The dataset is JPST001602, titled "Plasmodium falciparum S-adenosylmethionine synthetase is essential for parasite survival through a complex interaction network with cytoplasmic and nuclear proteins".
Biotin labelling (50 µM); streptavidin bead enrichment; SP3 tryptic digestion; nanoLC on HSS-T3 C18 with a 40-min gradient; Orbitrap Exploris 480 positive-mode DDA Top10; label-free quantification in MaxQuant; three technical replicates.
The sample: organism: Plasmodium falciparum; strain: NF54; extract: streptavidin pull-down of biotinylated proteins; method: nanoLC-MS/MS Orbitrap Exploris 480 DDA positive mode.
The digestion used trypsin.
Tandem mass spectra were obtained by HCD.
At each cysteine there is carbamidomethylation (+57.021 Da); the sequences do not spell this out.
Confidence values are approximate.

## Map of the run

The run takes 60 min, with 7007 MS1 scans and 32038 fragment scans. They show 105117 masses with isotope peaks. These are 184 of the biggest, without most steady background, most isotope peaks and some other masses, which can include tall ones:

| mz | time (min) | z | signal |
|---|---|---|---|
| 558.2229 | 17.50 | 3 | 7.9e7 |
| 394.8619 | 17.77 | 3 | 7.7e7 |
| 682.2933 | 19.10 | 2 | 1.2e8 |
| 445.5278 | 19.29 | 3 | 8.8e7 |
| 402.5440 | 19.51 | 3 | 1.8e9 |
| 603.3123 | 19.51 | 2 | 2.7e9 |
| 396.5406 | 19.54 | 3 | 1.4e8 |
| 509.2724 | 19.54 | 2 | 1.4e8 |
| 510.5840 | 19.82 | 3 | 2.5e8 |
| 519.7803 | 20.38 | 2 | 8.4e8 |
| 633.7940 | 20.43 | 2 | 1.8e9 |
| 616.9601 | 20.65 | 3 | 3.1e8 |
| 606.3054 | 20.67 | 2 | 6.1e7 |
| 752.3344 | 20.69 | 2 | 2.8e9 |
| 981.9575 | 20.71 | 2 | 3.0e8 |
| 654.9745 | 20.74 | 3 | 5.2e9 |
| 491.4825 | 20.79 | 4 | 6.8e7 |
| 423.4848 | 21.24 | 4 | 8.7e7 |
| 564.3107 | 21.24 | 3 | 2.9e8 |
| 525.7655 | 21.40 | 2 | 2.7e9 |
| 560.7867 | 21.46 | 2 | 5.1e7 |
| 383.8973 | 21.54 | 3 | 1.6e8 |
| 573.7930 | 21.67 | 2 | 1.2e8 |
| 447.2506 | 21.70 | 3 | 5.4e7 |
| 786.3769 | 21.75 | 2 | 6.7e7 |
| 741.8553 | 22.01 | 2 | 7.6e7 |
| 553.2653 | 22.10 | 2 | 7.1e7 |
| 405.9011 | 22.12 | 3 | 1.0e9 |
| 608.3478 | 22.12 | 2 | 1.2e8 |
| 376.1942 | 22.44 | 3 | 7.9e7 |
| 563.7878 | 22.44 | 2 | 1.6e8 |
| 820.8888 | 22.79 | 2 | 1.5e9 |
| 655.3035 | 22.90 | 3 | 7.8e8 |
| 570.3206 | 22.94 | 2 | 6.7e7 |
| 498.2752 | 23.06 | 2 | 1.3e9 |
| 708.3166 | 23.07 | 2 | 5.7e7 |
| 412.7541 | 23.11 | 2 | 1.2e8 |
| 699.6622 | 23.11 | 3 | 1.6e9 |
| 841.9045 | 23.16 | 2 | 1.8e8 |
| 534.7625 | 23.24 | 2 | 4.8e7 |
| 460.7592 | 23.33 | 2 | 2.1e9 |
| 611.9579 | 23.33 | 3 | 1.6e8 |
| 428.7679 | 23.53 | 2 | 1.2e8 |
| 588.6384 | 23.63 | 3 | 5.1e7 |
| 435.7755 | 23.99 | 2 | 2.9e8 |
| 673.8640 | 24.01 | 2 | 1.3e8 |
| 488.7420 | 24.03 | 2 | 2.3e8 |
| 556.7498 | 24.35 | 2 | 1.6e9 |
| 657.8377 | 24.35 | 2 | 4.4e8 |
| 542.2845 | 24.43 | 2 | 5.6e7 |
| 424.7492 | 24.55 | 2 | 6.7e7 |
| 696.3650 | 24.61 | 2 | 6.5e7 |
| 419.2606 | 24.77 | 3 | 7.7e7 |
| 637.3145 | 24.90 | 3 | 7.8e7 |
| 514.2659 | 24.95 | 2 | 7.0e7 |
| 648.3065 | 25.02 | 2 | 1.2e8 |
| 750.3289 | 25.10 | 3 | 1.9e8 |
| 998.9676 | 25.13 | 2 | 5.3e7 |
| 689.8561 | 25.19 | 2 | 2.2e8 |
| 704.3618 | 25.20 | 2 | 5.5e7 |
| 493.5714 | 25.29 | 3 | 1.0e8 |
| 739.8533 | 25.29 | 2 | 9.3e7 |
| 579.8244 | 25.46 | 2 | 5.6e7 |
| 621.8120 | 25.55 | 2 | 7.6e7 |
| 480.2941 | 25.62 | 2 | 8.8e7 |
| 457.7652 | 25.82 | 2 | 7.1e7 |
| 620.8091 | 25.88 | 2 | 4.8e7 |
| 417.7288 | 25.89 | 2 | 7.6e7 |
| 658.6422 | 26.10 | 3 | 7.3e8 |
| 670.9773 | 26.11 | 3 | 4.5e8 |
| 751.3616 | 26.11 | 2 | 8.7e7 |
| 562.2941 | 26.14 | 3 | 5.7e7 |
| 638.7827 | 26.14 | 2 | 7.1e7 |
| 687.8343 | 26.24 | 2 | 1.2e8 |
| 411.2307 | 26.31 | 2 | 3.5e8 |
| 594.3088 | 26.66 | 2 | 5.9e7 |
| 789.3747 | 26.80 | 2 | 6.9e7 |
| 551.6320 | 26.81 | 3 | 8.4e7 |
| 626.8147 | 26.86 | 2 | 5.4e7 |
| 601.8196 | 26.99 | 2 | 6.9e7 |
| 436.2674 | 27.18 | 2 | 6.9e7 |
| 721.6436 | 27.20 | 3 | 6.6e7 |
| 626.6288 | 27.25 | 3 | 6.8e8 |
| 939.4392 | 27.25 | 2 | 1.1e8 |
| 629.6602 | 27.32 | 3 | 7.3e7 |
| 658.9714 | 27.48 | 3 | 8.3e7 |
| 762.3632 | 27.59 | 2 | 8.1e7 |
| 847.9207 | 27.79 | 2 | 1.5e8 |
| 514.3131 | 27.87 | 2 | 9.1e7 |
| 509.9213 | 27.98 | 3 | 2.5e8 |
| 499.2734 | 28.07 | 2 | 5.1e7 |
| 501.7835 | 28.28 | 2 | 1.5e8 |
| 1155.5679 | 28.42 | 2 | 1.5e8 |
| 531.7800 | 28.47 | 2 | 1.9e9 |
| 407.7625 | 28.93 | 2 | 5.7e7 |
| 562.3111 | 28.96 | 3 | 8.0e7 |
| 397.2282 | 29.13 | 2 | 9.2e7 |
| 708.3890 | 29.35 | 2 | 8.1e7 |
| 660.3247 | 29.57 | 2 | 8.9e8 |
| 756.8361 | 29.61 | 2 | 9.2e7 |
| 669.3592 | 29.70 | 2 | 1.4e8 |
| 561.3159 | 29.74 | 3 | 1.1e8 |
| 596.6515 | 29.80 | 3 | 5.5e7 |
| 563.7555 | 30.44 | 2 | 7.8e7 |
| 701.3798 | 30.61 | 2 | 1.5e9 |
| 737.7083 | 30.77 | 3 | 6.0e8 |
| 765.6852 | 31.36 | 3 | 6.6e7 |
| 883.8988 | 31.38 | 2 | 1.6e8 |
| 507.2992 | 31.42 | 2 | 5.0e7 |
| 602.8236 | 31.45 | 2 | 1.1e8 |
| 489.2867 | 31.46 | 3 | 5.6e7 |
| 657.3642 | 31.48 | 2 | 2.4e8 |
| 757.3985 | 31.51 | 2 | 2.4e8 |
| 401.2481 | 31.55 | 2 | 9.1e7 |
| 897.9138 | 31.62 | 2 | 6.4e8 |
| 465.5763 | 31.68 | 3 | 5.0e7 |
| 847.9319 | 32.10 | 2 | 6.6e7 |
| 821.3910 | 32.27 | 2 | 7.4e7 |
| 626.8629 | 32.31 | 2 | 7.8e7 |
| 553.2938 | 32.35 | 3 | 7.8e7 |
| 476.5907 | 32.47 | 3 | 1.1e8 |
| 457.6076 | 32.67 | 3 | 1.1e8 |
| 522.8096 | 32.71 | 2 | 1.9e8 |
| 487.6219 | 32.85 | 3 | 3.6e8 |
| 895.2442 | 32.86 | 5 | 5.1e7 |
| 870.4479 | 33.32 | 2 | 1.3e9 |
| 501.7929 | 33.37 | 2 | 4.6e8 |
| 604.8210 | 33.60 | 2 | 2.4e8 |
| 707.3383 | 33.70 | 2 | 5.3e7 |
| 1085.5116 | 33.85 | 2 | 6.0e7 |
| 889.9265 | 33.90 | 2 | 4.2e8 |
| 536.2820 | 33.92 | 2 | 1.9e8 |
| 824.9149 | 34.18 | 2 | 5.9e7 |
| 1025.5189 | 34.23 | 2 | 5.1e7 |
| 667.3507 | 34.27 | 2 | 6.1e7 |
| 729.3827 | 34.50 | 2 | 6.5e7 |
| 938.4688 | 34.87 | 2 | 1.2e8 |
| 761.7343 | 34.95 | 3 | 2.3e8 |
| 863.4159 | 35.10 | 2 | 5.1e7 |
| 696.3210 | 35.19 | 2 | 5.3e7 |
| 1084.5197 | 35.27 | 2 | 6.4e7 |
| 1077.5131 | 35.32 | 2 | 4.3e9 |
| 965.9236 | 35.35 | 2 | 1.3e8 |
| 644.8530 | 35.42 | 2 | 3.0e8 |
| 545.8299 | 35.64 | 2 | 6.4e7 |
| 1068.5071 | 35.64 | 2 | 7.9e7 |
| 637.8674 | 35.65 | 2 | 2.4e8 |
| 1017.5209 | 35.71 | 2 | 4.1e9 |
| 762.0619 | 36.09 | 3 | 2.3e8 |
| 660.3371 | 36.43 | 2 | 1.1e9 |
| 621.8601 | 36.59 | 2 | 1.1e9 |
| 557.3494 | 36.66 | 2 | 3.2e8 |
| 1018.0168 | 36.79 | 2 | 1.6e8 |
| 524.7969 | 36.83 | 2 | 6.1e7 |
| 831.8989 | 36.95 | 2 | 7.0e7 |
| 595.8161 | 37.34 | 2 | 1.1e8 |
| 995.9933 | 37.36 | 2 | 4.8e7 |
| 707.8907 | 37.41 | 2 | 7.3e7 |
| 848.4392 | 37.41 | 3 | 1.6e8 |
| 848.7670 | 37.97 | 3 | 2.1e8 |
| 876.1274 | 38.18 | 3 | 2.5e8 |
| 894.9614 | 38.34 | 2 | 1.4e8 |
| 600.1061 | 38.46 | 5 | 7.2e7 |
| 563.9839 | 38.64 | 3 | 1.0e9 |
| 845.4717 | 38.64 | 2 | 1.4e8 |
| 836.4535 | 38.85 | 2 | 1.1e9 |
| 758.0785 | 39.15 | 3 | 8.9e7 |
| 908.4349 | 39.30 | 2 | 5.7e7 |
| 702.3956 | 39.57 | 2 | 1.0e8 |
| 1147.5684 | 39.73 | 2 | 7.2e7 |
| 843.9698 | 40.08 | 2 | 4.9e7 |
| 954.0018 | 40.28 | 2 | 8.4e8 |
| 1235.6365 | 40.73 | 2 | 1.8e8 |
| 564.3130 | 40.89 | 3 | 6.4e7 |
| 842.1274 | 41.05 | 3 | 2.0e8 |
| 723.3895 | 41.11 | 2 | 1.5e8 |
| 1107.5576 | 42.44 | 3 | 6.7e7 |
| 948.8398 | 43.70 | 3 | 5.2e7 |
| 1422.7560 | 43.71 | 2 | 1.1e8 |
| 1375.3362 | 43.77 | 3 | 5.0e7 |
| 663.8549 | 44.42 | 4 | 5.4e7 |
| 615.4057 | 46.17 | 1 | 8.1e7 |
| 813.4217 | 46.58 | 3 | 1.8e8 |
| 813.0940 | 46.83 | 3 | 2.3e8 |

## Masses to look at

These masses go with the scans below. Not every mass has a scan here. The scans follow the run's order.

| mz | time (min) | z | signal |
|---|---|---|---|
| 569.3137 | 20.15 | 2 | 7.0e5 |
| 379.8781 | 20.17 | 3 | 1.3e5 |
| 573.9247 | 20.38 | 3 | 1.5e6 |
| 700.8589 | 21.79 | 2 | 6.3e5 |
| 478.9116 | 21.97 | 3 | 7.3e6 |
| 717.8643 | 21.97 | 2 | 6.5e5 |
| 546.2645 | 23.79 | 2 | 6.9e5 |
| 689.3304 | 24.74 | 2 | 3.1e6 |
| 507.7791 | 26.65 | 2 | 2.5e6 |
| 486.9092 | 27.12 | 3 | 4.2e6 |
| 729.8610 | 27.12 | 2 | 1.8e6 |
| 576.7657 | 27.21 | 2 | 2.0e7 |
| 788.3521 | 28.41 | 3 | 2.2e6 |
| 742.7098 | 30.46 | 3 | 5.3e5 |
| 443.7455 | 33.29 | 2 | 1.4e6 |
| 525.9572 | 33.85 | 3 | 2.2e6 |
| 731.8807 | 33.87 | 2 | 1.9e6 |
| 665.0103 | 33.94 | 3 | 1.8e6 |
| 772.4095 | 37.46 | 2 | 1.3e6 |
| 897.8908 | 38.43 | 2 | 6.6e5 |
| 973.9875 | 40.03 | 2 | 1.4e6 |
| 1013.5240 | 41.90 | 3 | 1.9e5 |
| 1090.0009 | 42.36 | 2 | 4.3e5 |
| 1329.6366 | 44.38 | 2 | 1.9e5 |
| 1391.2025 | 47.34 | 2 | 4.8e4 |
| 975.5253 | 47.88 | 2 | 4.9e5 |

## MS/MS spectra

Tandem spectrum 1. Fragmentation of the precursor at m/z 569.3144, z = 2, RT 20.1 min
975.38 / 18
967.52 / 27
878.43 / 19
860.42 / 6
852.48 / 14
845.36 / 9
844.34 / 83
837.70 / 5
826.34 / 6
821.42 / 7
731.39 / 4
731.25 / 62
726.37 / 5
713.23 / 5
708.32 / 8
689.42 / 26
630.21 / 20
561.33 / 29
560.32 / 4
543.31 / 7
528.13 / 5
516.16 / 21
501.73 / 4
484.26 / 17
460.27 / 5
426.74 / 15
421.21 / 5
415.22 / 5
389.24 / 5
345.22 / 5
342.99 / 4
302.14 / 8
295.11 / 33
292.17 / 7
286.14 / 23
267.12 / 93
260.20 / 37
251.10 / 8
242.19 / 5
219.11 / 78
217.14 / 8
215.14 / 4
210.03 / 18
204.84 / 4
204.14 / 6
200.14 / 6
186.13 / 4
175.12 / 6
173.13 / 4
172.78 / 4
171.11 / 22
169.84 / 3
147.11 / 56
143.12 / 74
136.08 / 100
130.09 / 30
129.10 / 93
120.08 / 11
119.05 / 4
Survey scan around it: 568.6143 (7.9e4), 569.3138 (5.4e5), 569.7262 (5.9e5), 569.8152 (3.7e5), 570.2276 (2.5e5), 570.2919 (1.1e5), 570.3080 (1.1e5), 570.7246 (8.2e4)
Putative peptide: GLDYKTAEIK - 99%
Labelled peaks:
136.08,immonium Y
129.10,y1-H2O
143.12,a2
147.11,y1
260.20,y2
130.09,y1-NH3
561.33,y5
967.52,y8
689.42,y6
286.14,b3
171.11,b2
878.43,b8
484.26,y8++
426.74,y7++
852.48,y7
302.14,int TAE
543.31,y5-H2O
292.17,int YK
860.42,b8-H2O
415.22,int TAEI
389.24,y3
345.22,y6++
242.19,y2-H2O
460.27,y4
560.32,p-H2O++

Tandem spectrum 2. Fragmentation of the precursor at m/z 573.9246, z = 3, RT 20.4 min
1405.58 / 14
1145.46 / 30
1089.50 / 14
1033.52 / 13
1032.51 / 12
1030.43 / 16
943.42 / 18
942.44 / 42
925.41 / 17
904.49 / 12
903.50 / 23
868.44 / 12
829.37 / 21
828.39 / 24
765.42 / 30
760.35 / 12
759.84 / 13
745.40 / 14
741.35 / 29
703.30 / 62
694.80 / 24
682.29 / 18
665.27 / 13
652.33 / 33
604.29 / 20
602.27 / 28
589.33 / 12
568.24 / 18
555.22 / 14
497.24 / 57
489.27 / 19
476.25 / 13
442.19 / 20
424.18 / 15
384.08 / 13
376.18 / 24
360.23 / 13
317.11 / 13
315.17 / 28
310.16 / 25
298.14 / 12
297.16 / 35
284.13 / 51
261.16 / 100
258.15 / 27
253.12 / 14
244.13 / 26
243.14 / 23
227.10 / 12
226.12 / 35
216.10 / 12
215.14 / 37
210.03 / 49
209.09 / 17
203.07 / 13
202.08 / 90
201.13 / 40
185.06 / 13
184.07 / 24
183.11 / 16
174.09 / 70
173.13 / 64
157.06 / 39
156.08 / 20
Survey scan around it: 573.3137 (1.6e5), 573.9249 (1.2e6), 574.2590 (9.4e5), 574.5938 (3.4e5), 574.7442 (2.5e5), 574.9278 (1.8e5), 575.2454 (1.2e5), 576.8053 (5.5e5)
Putative peptide: NSISDNFNSHDIDNK - 99%
Labelled peaks:
261.16,y2
202.08,b2
174.09,a2
173.13,int SI-CO
703.30,y12++
201.13,int SI
297.16,b3-H2O
741.35,y6
315.17,b3
602.27,y10++
244.13,y2-NH3
694.80,y12-NH3++
376.18,y3
828.39,y7
184.07,b2-H2O
604.29,y5
489.27,y4
925.41,y8-NH3
183.11,int SI-H2O
1089.50,y9
185.06,b2-NH3
203.07,int SD
317.11,int SDN
759.84,y13++
298.14,b3-NH3

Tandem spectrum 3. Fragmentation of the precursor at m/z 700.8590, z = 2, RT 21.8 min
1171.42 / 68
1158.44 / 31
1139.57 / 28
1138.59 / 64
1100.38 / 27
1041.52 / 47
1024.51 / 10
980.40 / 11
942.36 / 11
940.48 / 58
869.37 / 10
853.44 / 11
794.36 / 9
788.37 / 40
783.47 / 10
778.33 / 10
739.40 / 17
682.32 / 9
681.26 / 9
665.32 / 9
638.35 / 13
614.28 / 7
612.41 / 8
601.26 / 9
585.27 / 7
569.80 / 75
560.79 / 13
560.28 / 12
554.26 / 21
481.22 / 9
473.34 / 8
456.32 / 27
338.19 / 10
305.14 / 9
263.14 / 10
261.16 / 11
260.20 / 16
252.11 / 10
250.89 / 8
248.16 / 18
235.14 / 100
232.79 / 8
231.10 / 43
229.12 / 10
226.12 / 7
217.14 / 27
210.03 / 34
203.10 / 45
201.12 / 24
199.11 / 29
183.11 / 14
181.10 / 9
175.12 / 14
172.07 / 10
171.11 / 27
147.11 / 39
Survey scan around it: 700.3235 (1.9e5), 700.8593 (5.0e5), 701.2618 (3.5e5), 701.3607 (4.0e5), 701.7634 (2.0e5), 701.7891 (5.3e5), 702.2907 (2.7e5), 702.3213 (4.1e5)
Putative peptide: YVPTSNTYNITK - 99%
Labelled peaks:
235.14,a2
569.80,y10++
1138.59,y10
940.48,y8
1041.52,y9
147.11,y1
248.16,y2
739.40,y6
560.79,y10-H2O++
638.35,y5
853.44,y7
263.14,b2
1024.51,y9-NH3

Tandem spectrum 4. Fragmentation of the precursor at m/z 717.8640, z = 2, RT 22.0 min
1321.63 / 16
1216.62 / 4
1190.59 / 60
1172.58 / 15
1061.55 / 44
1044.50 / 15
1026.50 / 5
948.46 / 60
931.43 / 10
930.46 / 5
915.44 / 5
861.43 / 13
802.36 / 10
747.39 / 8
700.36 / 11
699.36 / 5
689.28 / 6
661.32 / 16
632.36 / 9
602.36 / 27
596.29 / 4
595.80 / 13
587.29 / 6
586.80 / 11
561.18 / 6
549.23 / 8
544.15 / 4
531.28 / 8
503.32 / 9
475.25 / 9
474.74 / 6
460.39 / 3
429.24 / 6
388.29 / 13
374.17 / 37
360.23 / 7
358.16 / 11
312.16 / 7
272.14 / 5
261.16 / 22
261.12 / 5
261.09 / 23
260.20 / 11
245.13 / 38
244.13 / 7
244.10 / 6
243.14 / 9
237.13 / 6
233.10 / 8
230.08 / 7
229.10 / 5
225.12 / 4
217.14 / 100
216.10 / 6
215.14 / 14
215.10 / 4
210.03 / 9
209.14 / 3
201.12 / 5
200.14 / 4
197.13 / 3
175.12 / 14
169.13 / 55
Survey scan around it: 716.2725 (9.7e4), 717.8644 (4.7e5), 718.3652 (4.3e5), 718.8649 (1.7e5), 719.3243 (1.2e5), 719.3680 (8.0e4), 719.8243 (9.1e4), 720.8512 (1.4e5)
Putative peptide: IMELSNDEDKIK - 99%
Labelled peaks:
217.14,a2
948.46,y8
1190.59,y10
1061.55,y9
245.13,b2
374.17,b3
261.09,int ME
661.32,y11++
1321.63,y11
1172.58,y10-H2O
215.14,int EL-CO
861.43,y7
595.80,y10++
388.29,y3
260.20,y2
586.80,y10-H2O++
931.43,y8-NH3
503.32,y4
243.14,int EL
632.36,y5
233.10,int ME-CO
747.39,y6
531.28,y9++
230.08,int ND
244.13,int DK
474.74,y8++
587.29,y10-NH3++
930.46,y8-H2O
201.12,int LS
225.12,int EL-H2O

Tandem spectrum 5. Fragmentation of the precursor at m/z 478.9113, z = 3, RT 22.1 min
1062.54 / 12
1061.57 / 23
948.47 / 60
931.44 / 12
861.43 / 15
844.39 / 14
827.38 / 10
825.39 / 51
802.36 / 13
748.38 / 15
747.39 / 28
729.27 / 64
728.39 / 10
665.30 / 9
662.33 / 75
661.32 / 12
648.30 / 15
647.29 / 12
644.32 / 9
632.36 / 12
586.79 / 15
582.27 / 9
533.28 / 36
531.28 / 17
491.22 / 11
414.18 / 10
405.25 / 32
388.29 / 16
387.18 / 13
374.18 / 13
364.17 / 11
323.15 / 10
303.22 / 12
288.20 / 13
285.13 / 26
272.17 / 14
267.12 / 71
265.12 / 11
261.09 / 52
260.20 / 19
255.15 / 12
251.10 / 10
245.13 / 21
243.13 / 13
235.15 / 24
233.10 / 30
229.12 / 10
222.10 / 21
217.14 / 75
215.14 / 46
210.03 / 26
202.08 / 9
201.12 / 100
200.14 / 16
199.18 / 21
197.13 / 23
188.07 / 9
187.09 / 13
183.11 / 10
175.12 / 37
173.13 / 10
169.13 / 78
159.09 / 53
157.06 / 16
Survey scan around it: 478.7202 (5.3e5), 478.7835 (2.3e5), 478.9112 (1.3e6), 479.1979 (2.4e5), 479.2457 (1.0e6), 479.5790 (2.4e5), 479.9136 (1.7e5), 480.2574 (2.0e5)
Same neutral mass as scan 4, at another charge and at about the same time. Shared peaks include that scan's y2, y3, y5, y6, y7, y8, y9++ and y11++.
Putative peptide: IMELSNDEDKIK - 99%
Labelled peaks:
217.14,a2
948.47,y8
747.39,y6
245.13,b2
260.20,y2
531.28,y9++
388.29,y3
861.43,y7
374.18,b3
632.36,y5
661.32,y11++
931.44,y8-NH3

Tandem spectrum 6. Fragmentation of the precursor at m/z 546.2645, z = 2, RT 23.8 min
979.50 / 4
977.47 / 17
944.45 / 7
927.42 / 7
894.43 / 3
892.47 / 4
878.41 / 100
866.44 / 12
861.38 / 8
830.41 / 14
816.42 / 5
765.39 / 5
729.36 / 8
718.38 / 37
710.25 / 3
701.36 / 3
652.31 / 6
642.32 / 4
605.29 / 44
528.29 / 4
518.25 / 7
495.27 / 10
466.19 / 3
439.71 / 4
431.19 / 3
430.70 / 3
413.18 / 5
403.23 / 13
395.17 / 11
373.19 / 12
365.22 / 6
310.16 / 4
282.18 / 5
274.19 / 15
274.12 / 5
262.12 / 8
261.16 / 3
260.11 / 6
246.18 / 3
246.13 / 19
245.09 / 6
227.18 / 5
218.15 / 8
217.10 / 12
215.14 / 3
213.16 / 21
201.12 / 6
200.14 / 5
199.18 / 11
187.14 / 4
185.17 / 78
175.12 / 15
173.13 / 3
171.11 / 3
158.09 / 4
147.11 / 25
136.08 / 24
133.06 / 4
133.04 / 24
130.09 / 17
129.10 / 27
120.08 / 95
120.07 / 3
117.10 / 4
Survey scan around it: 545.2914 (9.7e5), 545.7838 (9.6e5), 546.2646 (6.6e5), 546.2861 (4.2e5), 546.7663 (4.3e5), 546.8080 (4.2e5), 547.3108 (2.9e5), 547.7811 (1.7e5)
Putative peptide: FNTSNYFAK - 99%
Labelled peaks:
120.08,immonium F
129.10,y1-H2O
147.11,y1
136.08,immonium Y
130.09,y1-NH3
830.41,y7
262.12,b2
729.36,y6
218.15,y2
944.45,y8
927.42,y8-NH3
201.12,y2-NH3
365.22,y3
245.09,b2-NH3
200.14,y2-H2O
528.29,y4
642.32,y5
466.19,int TSNY

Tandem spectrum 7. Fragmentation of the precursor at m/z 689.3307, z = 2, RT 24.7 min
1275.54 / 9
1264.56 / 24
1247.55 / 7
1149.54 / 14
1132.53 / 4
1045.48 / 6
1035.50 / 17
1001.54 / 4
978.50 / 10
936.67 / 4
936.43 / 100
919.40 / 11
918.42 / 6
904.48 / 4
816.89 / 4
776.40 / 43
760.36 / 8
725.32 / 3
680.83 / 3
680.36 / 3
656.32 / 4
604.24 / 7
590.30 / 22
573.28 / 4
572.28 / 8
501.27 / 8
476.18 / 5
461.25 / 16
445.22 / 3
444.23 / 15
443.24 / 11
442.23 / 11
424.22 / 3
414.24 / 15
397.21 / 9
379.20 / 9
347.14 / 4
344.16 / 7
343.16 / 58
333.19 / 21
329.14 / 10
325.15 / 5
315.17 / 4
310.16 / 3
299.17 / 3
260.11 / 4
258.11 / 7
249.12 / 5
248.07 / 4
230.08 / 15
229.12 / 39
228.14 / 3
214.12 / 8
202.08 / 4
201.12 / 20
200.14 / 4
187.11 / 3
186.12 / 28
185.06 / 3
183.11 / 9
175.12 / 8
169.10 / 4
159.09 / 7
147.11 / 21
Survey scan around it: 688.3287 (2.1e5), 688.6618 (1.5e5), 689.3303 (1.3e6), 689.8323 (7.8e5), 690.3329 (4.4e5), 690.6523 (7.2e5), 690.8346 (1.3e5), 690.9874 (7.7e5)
Putative peptide: IDNVCSVEQWK - 99%
Labelled peaks:
936.43,y7
343.16,b3
776.40,y6
229.12,b2
186.12,int NV-CO
1264.56,y10
590.30,y4
147.11,y1
333.19,y2
201.12,a2
1035.50,y8
461.25,y3
414.24,a4
444.23,y3-NH3
230.08,int DN
1149.54,y9
919.40,y7-NH3
443.24,y3-H2O
442.23,b4
572.28,y4-H2O
214.12,int NV
159.09,immonium W
1247.55,y10-NH3
258.11,int EQ
918.42,y7-H2O
476.18,int CSVE
325.15,b3-H2O
169.10,int SV-H2O
202.08,int DN-CO
347.14,int VCS
248.07,int CS
260.11,int VC
424.22,b4-H2O
187.11,int SV

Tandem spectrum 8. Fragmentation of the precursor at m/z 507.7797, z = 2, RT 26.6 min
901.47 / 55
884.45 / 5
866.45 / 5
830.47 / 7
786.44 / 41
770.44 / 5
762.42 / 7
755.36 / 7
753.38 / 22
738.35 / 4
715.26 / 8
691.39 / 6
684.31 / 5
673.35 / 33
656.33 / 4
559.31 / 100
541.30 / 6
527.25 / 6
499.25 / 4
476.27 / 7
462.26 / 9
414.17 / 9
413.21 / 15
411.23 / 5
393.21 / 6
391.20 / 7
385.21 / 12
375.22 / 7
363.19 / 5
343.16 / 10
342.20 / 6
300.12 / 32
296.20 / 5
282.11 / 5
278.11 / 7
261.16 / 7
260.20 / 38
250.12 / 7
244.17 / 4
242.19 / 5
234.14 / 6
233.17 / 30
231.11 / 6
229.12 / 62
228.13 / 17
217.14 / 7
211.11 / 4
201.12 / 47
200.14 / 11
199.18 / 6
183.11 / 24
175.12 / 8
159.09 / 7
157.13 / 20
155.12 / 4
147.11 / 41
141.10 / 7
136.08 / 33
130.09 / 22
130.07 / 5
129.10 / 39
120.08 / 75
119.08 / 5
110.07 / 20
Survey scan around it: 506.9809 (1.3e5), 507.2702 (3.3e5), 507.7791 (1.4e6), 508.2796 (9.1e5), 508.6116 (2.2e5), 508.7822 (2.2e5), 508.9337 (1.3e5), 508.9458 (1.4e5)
Putative peptide: IDLNPSDIK - 99%
Labelled peaks:
559.31,y5
229.12,b2
901.47,y8
201.12,a2
786.44,y7
147.11,y1
129.10,y1-H2O
260.20,y2
673.35,y6
300.12,int PSD
130.09,y1-NH3
228.13,int LN
413.21,int PSDI
385.21,y7-NH3++
200.14,int LN-CO
343.16,int DLN
462.26,y4
414.17,int NPSD
375.22,y3
755.36,b7
541.30,y5-H2O
342.20,b3
242.19,y2-H2O
282.11,int PSD-H2O
211.11,b2-H2O
656.33,y6-NH3

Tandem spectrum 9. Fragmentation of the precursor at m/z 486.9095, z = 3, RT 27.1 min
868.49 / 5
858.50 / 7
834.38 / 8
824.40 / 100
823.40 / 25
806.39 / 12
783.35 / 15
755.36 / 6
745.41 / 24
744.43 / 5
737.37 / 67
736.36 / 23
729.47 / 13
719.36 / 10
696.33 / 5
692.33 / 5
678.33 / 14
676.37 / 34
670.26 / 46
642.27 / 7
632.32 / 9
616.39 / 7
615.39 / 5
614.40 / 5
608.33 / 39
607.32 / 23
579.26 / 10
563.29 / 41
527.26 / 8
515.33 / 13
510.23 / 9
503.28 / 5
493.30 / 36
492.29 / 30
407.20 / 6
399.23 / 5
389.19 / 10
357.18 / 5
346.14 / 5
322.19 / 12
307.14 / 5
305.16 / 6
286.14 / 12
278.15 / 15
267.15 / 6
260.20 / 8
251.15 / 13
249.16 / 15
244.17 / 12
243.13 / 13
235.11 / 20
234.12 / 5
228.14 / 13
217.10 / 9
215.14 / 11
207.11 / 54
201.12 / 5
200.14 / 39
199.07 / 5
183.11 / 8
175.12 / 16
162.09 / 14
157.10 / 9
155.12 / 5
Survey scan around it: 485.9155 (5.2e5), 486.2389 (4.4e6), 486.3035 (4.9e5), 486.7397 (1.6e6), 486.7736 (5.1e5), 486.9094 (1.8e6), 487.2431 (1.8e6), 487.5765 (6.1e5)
Putative peptide: LHGSDCILGVEMK - 99%
Labelled peaks:
670.26,b6
563.29,y5
676.37,y6
278.15,y2
783.35,b7
251.15,b2
389.19,y3-H2O
510.23,b5
642.27,a6
407.20,y3
Likely interfering peptide: FSEDGIFR (2+), giving y1 175.12, b2 235.11, y2 322.19, y4 492.29, y5 607.32, y6 736.36, y7 823.40

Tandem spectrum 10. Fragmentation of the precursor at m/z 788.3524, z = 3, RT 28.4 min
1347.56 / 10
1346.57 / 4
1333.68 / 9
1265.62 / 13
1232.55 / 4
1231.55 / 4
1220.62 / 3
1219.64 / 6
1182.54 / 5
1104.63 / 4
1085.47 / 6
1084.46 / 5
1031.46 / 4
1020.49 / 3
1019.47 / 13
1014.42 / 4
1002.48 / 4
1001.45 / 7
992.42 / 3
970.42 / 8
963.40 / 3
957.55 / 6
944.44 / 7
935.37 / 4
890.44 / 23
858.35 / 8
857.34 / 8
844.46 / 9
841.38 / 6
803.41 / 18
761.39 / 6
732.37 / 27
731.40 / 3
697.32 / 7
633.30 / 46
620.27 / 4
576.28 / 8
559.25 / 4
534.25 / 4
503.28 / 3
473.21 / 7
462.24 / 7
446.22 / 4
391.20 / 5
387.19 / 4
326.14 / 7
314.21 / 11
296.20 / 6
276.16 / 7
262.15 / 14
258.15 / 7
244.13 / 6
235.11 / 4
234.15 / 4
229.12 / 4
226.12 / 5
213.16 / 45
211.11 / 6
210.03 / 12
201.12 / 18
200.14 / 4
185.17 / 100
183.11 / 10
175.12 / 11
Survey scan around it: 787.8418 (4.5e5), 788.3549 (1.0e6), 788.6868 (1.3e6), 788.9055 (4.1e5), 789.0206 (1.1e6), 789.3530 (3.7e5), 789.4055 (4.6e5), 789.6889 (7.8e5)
Putative peptide: not identified

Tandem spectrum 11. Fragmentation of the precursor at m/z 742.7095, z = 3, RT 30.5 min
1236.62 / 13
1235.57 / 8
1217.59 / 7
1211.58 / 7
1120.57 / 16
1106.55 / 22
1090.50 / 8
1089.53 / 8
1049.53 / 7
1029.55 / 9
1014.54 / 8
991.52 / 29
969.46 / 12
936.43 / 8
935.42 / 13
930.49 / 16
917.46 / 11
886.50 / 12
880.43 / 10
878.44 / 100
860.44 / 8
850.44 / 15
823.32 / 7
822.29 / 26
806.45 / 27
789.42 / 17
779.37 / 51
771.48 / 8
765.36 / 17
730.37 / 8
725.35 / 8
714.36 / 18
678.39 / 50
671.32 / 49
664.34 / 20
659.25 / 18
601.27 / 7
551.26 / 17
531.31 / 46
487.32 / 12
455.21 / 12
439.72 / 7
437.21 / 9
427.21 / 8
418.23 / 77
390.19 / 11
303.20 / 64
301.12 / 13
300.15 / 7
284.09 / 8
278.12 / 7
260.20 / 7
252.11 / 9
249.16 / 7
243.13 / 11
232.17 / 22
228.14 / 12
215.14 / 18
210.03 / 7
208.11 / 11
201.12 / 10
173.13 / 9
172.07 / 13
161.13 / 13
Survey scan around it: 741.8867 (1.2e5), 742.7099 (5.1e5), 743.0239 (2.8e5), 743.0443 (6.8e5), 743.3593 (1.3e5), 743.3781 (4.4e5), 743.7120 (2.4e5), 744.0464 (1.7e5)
Putative peptide: unassigned

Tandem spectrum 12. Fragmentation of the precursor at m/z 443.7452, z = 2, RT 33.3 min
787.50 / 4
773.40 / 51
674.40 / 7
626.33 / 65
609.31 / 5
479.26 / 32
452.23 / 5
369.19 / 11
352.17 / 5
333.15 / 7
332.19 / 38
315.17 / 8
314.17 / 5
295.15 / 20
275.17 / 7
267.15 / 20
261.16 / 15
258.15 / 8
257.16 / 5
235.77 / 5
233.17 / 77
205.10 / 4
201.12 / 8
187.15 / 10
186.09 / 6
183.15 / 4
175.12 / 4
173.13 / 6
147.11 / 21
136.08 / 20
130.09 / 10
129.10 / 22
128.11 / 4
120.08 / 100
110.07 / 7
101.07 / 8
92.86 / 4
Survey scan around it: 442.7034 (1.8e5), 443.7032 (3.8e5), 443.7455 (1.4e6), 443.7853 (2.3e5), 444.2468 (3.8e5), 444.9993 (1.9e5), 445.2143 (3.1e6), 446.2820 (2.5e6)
Putative peptide: IFFFGQK - 99%
Labelled peaks:
120.08,immonium F
233.17,a2
626.33,y5
773.40,y6
332.19,y3
479.26,y4
129.10,y1-H2O
147.11,y1
267.15,int FF-CO
295.15,int FF
261.16,b2
130.09,y1-NH3
258.15,y2-NH3
101.07,immonium Q
315.17,y3-NH3
275.17,y2
333.15,int FGQ
186.09,int GQ
352.17,int FFG
609.31,y5-NH3
257.16,y2-H2O
205.10,int FG

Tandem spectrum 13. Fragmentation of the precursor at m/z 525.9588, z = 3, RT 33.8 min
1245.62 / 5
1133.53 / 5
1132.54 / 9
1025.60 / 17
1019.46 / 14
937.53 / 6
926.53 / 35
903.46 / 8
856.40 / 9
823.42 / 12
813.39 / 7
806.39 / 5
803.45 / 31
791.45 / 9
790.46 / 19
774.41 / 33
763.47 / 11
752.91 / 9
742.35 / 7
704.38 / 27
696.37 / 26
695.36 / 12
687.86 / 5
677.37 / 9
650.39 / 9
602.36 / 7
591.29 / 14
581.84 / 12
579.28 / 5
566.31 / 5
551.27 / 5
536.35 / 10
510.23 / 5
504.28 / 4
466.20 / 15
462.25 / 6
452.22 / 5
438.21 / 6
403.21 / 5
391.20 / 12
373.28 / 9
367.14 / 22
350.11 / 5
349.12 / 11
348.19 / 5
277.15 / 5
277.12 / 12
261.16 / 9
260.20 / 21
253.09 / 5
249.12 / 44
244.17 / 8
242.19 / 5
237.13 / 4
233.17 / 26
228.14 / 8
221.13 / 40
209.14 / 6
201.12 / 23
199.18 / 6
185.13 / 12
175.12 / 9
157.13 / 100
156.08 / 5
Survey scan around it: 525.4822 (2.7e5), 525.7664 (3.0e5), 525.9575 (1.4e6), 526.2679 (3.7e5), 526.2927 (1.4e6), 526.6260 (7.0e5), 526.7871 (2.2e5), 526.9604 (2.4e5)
Putative peptide: ALNDHVYLNYLLK - 99%
Labelled peaks:
157.13,a2
926.53,y7
696.37,y11++
367.14,int NDH
260.20,y2
1025.60,y8
466.20,int NDHV
581.84,y9++
185.13,b2
391.20,int YLN
763.47,y6
536.35,y4
752.91,y12++
650.39,y5
373.28,y3
813.39,b7
687.86,y11-NH3++
242.19,y2-H2O
504.28,int LNYL

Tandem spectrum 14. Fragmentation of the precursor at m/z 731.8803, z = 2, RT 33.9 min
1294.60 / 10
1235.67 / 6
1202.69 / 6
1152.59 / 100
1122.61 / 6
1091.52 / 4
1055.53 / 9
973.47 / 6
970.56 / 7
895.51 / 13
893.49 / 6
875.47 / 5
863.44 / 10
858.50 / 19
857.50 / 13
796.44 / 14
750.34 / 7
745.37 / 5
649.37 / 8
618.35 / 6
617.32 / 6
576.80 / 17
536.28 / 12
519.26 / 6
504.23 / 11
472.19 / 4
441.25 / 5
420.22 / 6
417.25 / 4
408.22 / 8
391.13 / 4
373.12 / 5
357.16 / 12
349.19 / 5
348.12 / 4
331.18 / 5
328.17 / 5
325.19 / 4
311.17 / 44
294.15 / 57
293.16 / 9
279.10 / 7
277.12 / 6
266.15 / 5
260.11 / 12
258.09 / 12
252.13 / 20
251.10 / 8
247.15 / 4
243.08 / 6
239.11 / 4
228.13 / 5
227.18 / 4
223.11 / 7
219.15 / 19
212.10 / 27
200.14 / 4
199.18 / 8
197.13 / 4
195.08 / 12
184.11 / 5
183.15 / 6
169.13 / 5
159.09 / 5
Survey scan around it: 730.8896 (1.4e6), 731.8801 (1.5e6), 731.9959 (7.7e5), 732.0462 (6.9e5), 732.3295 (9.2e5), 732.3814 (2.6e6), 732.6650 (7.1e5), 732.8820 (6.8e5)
Putative peptide: NPVPCVFIQGGFK - 99%
Labelled peaks:
1152.59,y10
294.15,b3-NH3
311.17,b3
212.10,b2
219.15,int VF-CO
576.80,y10++
796.44,y7
895.51,y8
260.11,int CV
195.08,b2-NH3
357.16,int VPC
536.28,y5
258.09,int PC
504.23,int PCVF
293.16,b3-H2O
1055.53,b9
649.37,y6
408.22,b4
617.32,int PCVFI
519.26,y5-NH3
745.37,int PCVFIQ
169.13,int PV-CO
184.11,a2
247.15,int VF
197.13,int PV
325.19,y6++

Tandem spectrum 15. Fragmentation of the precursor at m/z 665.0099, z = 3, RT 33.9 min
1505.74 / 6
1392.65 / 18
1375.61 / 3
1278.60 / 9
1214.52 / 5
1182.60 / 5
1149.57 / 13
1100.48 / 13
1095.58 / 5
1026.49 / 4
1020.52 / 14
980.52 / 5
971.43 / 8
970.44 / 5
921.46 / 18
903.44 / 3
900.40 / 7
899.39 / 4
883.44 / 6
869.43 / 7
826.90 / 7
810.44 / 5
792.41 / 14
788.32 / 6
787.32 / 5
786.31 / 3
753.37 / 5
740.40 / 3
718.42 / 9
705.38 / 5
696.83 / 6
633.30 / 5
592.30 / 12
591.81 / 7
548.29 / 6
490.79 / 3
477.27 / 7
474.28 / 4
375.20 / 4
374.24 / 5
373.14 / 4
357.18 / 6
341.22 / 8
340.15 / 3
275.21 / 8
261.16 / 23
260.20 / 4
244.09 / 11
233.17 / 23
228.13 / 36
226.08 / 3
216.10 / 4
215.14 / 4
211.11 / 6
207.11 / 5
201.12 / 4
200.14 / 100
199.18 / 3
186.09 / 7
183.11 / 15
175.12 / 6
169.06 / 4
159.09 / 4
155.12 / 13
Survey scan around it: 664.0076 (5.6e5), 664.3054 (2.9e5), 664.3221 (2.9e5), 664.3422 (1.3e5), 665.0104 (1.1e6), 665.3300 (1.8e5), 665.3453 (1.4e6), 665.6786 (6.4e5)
Putative peptide: NILFINEEVESIDSDKK - 99%
Labelled peaks:
200.14,a2
228.13,b2
233.17,int LF-CO
261.16,int LF
1392.65,y12
921.46,y8
183.11,int SI-H2O
792.41,y7
1020.52,y9
1149.57,y10
592.30,y5
244.09,int NE
1278.60,y11
275.21,y2
341.22,b3
477.27,y4
826.90,y14++
696.83,y12++
883.44,y15++
1505.74,y13
357.18,int INE
211.11,b2-NH3
374.24,int ILF
753.37,y13++
705.38,y6
216.10,int NE-CO
375.20,int FIN
373.14,int NEE
201.12,int SI
1375.61,y12-NH3
226.08,int NE-H2O
903.44,y8-H2O

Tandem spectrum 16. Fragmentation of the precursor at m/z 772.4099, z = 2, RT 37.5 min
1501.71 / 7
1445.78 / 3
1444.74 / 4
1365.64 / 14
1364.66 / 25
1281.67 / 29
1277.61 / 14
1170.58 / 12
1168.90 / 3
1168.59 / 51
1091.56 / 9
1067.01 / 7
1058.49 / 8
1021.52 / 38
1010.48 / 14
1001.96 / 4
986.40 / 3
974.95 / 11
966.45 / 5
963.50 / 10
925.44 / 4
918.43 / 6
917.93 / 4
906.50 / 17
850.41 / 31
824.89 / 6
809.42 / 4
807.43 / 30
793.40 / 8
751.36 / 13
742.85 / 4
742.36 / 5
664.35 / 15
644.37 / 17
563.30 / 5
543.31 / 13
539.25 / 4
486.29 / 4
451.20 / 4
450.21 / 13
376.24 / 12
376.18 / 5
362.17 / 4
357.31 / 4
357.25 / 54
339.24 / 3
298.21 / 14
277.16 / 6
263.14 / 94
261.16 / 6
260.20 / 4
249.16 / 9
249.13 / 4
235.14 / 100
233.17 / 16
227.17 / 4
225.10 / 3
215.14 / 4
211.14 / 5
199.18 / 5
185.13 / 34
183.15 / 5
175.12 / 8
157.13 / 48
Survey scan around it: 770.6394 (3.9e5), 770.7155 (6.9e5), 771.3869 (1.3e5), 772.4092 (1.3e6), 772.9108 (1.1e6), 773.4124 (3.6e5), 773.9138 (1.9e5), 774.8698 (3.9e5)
Putative peptide: VYLFDVYTGEPLK - 99%
Labelled peaks:
235.14,a2
263.14,b2
357.25,y3
1168.59,y10
1021.52,y9
807.43,y7
1281.67,y11
644.37,y6
906.50,y8
233.17,int LF-CO
543.31,y5
249.16,int YL-CO
277.16,int YL
261.16,int LF
211.14,int PL
183.15,int PL-CO
362.17,int FDV
486.29,y4
539.25,int YLFD
260.20,y2
1444.74,y12
339.24,y3-H2O

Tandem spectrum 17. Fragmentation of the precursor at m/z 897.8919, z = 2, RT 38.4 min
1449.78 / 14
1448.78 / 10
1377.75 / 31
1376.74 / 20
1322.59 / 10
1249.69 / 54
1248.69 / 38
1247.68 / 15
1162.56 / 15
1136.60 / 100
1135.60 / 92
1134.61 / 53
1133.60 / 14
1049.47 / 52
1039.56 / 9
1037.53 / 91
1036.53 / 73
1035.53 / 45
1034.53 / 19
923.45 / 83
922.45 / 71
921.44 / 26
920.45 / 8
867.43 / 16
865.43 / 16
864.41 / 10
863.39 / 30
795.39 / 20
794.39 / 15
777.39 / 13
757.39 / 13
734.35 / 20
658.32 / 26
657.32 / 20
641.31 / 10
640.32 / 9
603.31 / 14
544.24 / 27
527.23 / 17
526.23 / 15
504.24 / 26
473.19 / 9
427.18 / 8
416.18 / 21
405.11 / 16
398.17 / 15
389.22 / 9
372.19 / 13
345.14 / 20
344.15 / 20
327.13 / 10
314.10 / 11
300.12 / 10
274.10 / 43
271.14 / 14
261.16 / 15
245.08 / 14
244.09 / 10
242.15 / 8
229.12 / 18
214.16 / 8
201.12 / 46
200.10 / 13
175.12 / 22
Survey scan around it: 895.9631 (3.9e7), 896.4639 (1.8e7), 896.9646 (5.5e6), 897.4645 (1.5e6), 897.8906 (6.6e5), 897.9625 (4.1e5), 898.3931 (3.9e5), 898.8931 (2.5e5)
Putative peptide: DIDECIWEMVDQNK - 99%
Labelled peaks:
1049.47,y8
201.12,a2
863.39,y7
504.24,y4
734.35,y6
344.15,b3
229.12,b2
261.16,y2
1162.56,y9
603.31,y5
372.19,y3-NH3
1322.59,y10
389.22,y3
473.19,b4

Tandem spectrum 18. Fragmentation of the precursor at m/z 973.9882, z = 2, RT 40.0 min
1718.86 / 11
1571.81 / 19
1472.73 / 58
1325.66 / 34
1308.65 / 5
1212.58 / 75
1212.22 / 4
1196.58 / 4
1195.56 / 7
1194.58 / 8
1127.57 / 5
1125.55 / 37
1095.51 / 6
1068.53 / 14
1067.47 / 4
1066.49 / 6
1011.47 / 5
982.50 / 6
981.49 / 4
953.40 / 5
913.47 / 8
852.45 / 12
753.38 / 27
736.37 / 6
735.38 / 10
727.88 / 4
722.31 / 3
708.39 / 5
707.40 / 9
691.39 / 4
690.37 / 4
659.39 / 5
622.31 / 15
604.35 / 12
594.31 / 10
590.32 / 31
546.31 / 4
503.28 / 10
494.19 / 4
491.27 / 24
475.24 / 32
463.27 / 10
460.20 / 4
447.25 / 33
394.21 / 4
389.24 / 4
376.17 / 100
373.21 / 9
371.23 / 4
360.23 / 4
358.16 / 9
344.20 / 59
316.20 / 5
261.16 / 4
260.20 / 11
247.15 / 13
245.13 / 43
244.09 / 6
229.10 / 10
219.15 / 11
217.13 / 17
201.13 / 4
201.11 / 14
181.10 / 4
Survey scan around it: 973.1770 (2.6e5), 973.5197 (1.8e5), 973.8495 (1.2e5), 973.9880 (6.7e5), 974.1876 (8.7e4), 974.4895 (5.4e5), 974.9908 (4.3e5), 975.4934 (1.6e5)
Putative peptide: MPFVFLSGSEVYSNEIK - 99%
Labelled peaks:
376.17,b3
1212.58,y11
344.20,int PFV
1472.73,y13
245.13,int PF
1125.55,y10
1325.66,y12
447.25,a4
475.24,b4
590.32,y5
753.38,y6
491.27,int PFVF
1571.81,y14
217.13,int PF-CO
622.31,b5
1068.53,y9
201.11,a2
247.15,int FV
852.45,y7
604.35,int PFVFL
219.15,int FV-CO
1718.86,y15
260.20,y2
503.28,y4
735.38,b6
594.31,a5
229.10,b2
358.16,b3-H2O
707.40,a6
1194.58,b11
1195.56,y11-NH3
1095.51,b10
244.09,int NE
1308.65,y12-NH3
261.16,int FL
389.24,y3
394.21,int FVF
371.23,y3-H2O
691.39,int PFVFLS
981.49,y8

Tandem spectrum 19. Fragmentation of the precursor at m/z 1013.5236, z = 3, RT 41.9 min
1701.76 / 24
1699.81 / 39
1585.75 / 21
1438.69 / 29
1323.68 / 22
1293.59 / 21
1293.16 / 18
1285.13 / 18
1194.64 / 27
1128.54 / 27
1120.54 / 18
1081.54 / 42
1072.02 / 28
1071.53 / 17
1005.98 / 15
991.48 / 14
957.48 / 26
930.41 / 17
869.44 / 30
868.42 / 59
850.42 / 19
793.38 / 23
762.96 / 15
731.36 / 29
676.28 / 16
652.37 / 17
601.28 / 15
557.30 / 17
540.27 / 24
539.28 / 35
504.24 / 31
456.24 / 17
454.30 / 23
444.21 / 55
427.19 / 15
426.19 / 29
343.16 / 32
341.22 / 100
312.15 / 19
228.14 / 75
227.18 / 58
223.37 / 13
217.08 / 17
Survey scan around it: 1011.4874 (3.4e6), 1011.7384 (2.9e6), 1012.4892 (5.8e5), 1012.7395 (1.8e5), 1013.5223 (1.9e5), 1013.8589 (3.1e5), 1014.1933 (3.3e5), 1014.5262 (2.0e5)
Putative peptide: LINLDTINLDTLNFDEINVHNINNEK - 99%
Labelled peaks:
341.22,b3
228.14,int IN
868.42,y7
227.18,b2
444.21,int NLDT
1081.54,y9
1699.81,y14
343.16,int NLD
504.24,y4
731.36,y6
1438.69,y12
1128.54,y19++
1194.64,y10
957.48,y16++
454.30,b4
793.38,y13++
1323.68,y11
1585.75,y13
850.42,y14++
1071.53,y18++
652.37,b6-H2O
456.24,int INLD
217.08,int DT
1005.98,y17-H2O++

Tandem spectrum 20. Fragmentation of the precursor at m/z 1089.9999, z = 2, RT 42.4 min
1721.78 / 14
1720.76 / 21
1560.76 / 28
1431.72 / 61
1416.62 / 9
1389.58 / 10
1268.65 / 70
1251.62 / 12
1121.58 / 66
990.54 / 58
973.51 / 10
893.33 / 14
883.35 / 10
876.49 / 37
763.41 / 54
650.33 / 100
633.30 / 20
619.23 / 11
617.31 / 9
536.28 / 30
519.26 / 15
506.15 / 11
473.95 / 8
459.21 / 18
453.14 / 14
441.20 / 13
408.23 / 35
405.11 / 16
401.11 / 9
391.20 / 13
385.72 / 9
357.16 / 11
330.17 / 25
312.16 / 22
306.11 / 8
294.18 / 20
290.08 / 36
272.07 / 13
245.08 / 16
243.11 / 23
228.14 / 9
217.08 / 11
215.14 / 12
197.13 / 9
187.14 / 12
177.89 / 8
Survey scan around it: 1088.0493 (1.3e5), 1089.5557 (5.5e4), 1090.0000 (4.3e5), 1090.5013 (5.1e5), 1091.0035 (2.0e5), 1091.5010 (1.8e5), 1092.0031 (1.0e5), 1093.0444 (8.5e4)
Putative peptide: LTDECEYFMNLINQNFK - 99%
Labelled peaks:
650.33,y5
1268.65,y10
1121.58,y9
1431.72,y11
990.54,y8
763.41,y6
876.49,y7
290.08,int EC
408.23,y3
536.28,y4
1560.76,y12
330.17,b3
243.11,int NQ
312.16,b3-H2O
633.30,y5-NH3
294.18,y2
459.21,b4
405.11,int DEC
245.08,int DE
519.26,y4-NH3
893.33,b7-H2O
391.20,y3-NH3
441.20,b4-H2O
272.07,int EC-H2O
215.14,b2
187.14,a2
1251.62,y10-NH3
619.23,b5
217.08,int TD
506.15,int TDEC
973.51,y8-NH3
228.14,int NL
197.13,b2-H2O

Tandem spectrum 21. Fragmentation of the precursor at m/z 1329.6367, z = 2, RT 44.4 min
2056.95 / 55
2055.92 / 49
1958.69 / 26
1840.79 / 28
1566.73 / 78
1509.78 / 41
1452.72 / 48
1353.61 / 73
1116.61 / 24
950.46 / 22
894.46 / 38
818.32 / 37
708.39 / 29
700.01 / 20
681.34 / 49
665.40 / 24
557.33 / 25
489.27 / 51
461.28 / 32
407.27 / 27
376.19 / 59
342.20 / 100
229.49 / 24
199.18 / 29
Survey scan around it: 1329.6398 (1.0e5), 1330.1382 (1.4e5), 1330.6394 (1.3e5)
Putative peptide: LLDFITDCINVTNDENVCNLFK via the M+1 peak - 90%
Labelled peaks:
342.20,b3
1566.73,y13
1353.61,y11
376.19,int LDF
489.27,b4
2055.92,y17
681.34,y5
894.46,y7
461.28,a4
199.18,a2
407.27,y3

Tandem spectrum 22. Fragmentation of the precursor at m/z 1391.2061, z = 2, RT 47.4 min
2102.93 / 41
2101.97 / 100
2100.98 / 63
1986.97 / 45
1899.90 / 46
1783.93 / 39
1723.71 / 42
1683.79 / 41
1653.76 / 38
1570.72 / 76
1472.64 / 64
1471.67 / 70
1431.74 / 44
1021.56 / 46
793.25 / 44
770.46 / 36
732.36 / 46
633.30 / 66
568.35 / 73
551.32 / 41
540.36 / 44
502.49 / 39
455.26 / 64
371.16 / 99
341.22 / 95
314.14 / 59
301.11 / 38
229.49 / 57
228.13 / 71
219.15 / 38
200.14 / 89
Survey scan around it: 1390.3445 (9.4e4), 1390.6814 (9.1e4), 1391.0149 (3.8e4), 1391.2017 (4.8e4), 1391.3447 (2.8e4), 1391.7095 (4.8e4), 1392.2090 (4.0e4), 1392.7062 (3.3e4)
Putative peptide: NLLNLINSDTLVCAEEEYESITLK - 90%
Labelled peaks:
2101.97,y18 isotope
341.22,b3
200.14,a2
1570.72,y13
568.35,b5
228.13,b2
1471.67,y12
455.26,b4
2100.98,y18
1899.90,y16
551.32,b5-NH3
1683.79,y14

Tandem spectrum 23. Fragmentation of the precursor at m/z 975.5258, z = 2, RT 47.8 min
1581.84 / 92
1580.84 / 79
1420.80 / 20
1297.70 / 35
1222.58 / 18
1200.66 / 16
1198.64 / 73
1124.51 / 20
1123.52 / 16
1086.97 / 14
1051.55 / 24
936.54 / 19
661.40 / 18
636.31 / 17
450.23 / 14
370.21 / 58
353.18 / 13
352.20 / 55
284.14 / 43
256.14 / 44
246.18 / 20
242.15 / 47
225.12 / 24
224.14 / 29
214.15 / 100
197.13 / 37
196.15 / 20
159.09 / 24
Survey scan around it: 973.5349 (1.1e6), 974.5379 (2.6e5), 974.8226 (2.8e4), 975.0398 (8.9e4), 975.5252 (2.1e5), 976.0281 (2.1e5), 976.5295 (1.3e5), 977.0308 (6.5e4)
Putative peptide: QIQPWVFDYISDVIVK - 90%
Labelled peaks:
214.15,a2
1581.84,y13 isotope
1580.84,y13
1198.64,y10
370.21,b3
352.20,b3-H2O
242.15,b2
256.14,int PW-CO
284.14,int PW
1297.70,y11
224.14,b2-H2O
159.09,immonium W
225.12,b2-NH3
1051.55,y9
246.18,y2
936.54,y8
636.31,b5-NH3
353.18,b3-NH3

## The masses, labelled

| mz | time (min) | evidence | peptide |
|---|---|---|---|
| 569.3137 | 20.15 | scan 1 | GLDYKTAEIK |
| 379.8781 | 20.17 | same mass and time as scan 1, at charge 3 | GLDYKTAEIK |
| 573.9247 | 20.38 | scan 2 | NSISDNFNSHDIDNK |
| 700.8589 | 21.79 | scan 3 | YVPTSNTYNITK |
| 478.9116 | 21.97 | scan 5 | IMELSNDEDKIK |
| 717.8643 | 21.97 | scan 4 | IMELSNDEDKIK |
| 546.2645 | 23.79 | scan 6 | FNTSNYFAK |
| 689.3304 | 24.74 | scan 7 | IDNVCSVEQWK |
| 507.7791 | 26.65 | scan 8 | IDLNPSDIK |
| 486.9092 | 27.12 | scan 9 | LHGSDCILGVEMK |
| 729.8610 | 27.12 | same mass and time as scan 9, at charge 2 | LHGSDCILGVEMK |
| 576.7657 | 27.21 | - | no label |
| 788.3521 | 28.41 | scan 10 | no label |
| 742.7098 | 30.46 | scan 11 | no label |
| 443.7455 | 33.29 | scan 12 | IFFFGQK |
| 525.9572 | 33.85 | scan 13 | ALNDHVYLNYLLK |
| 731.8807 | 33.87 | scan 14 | NPVPCVFIQGGFK |
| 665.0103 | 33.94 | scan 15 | NILFINEEVESIDSDKK |
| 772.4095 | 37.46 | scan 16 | VYLFDVYTGEPLK |
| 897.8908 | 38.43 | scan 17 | DIDECIWEMVDQNK |
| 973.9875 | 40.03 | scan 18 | MPFVFLSGSEVYSNEIK |
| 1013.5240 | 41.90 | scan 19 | LINLDTINLDTLNFDEINVHNINNEK |
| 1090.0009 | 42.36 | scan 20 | LTDECEYFMNLINQNFK |
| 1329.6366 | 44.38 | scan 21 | LLDFITDCINVTNDENVCNLFK via the M+1 peak |
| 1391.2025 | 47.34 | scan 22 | NLLNLINSDTLVCAEEEYESITLK |
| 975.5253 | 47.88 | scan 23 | QIQPWVFDYISDVIVK |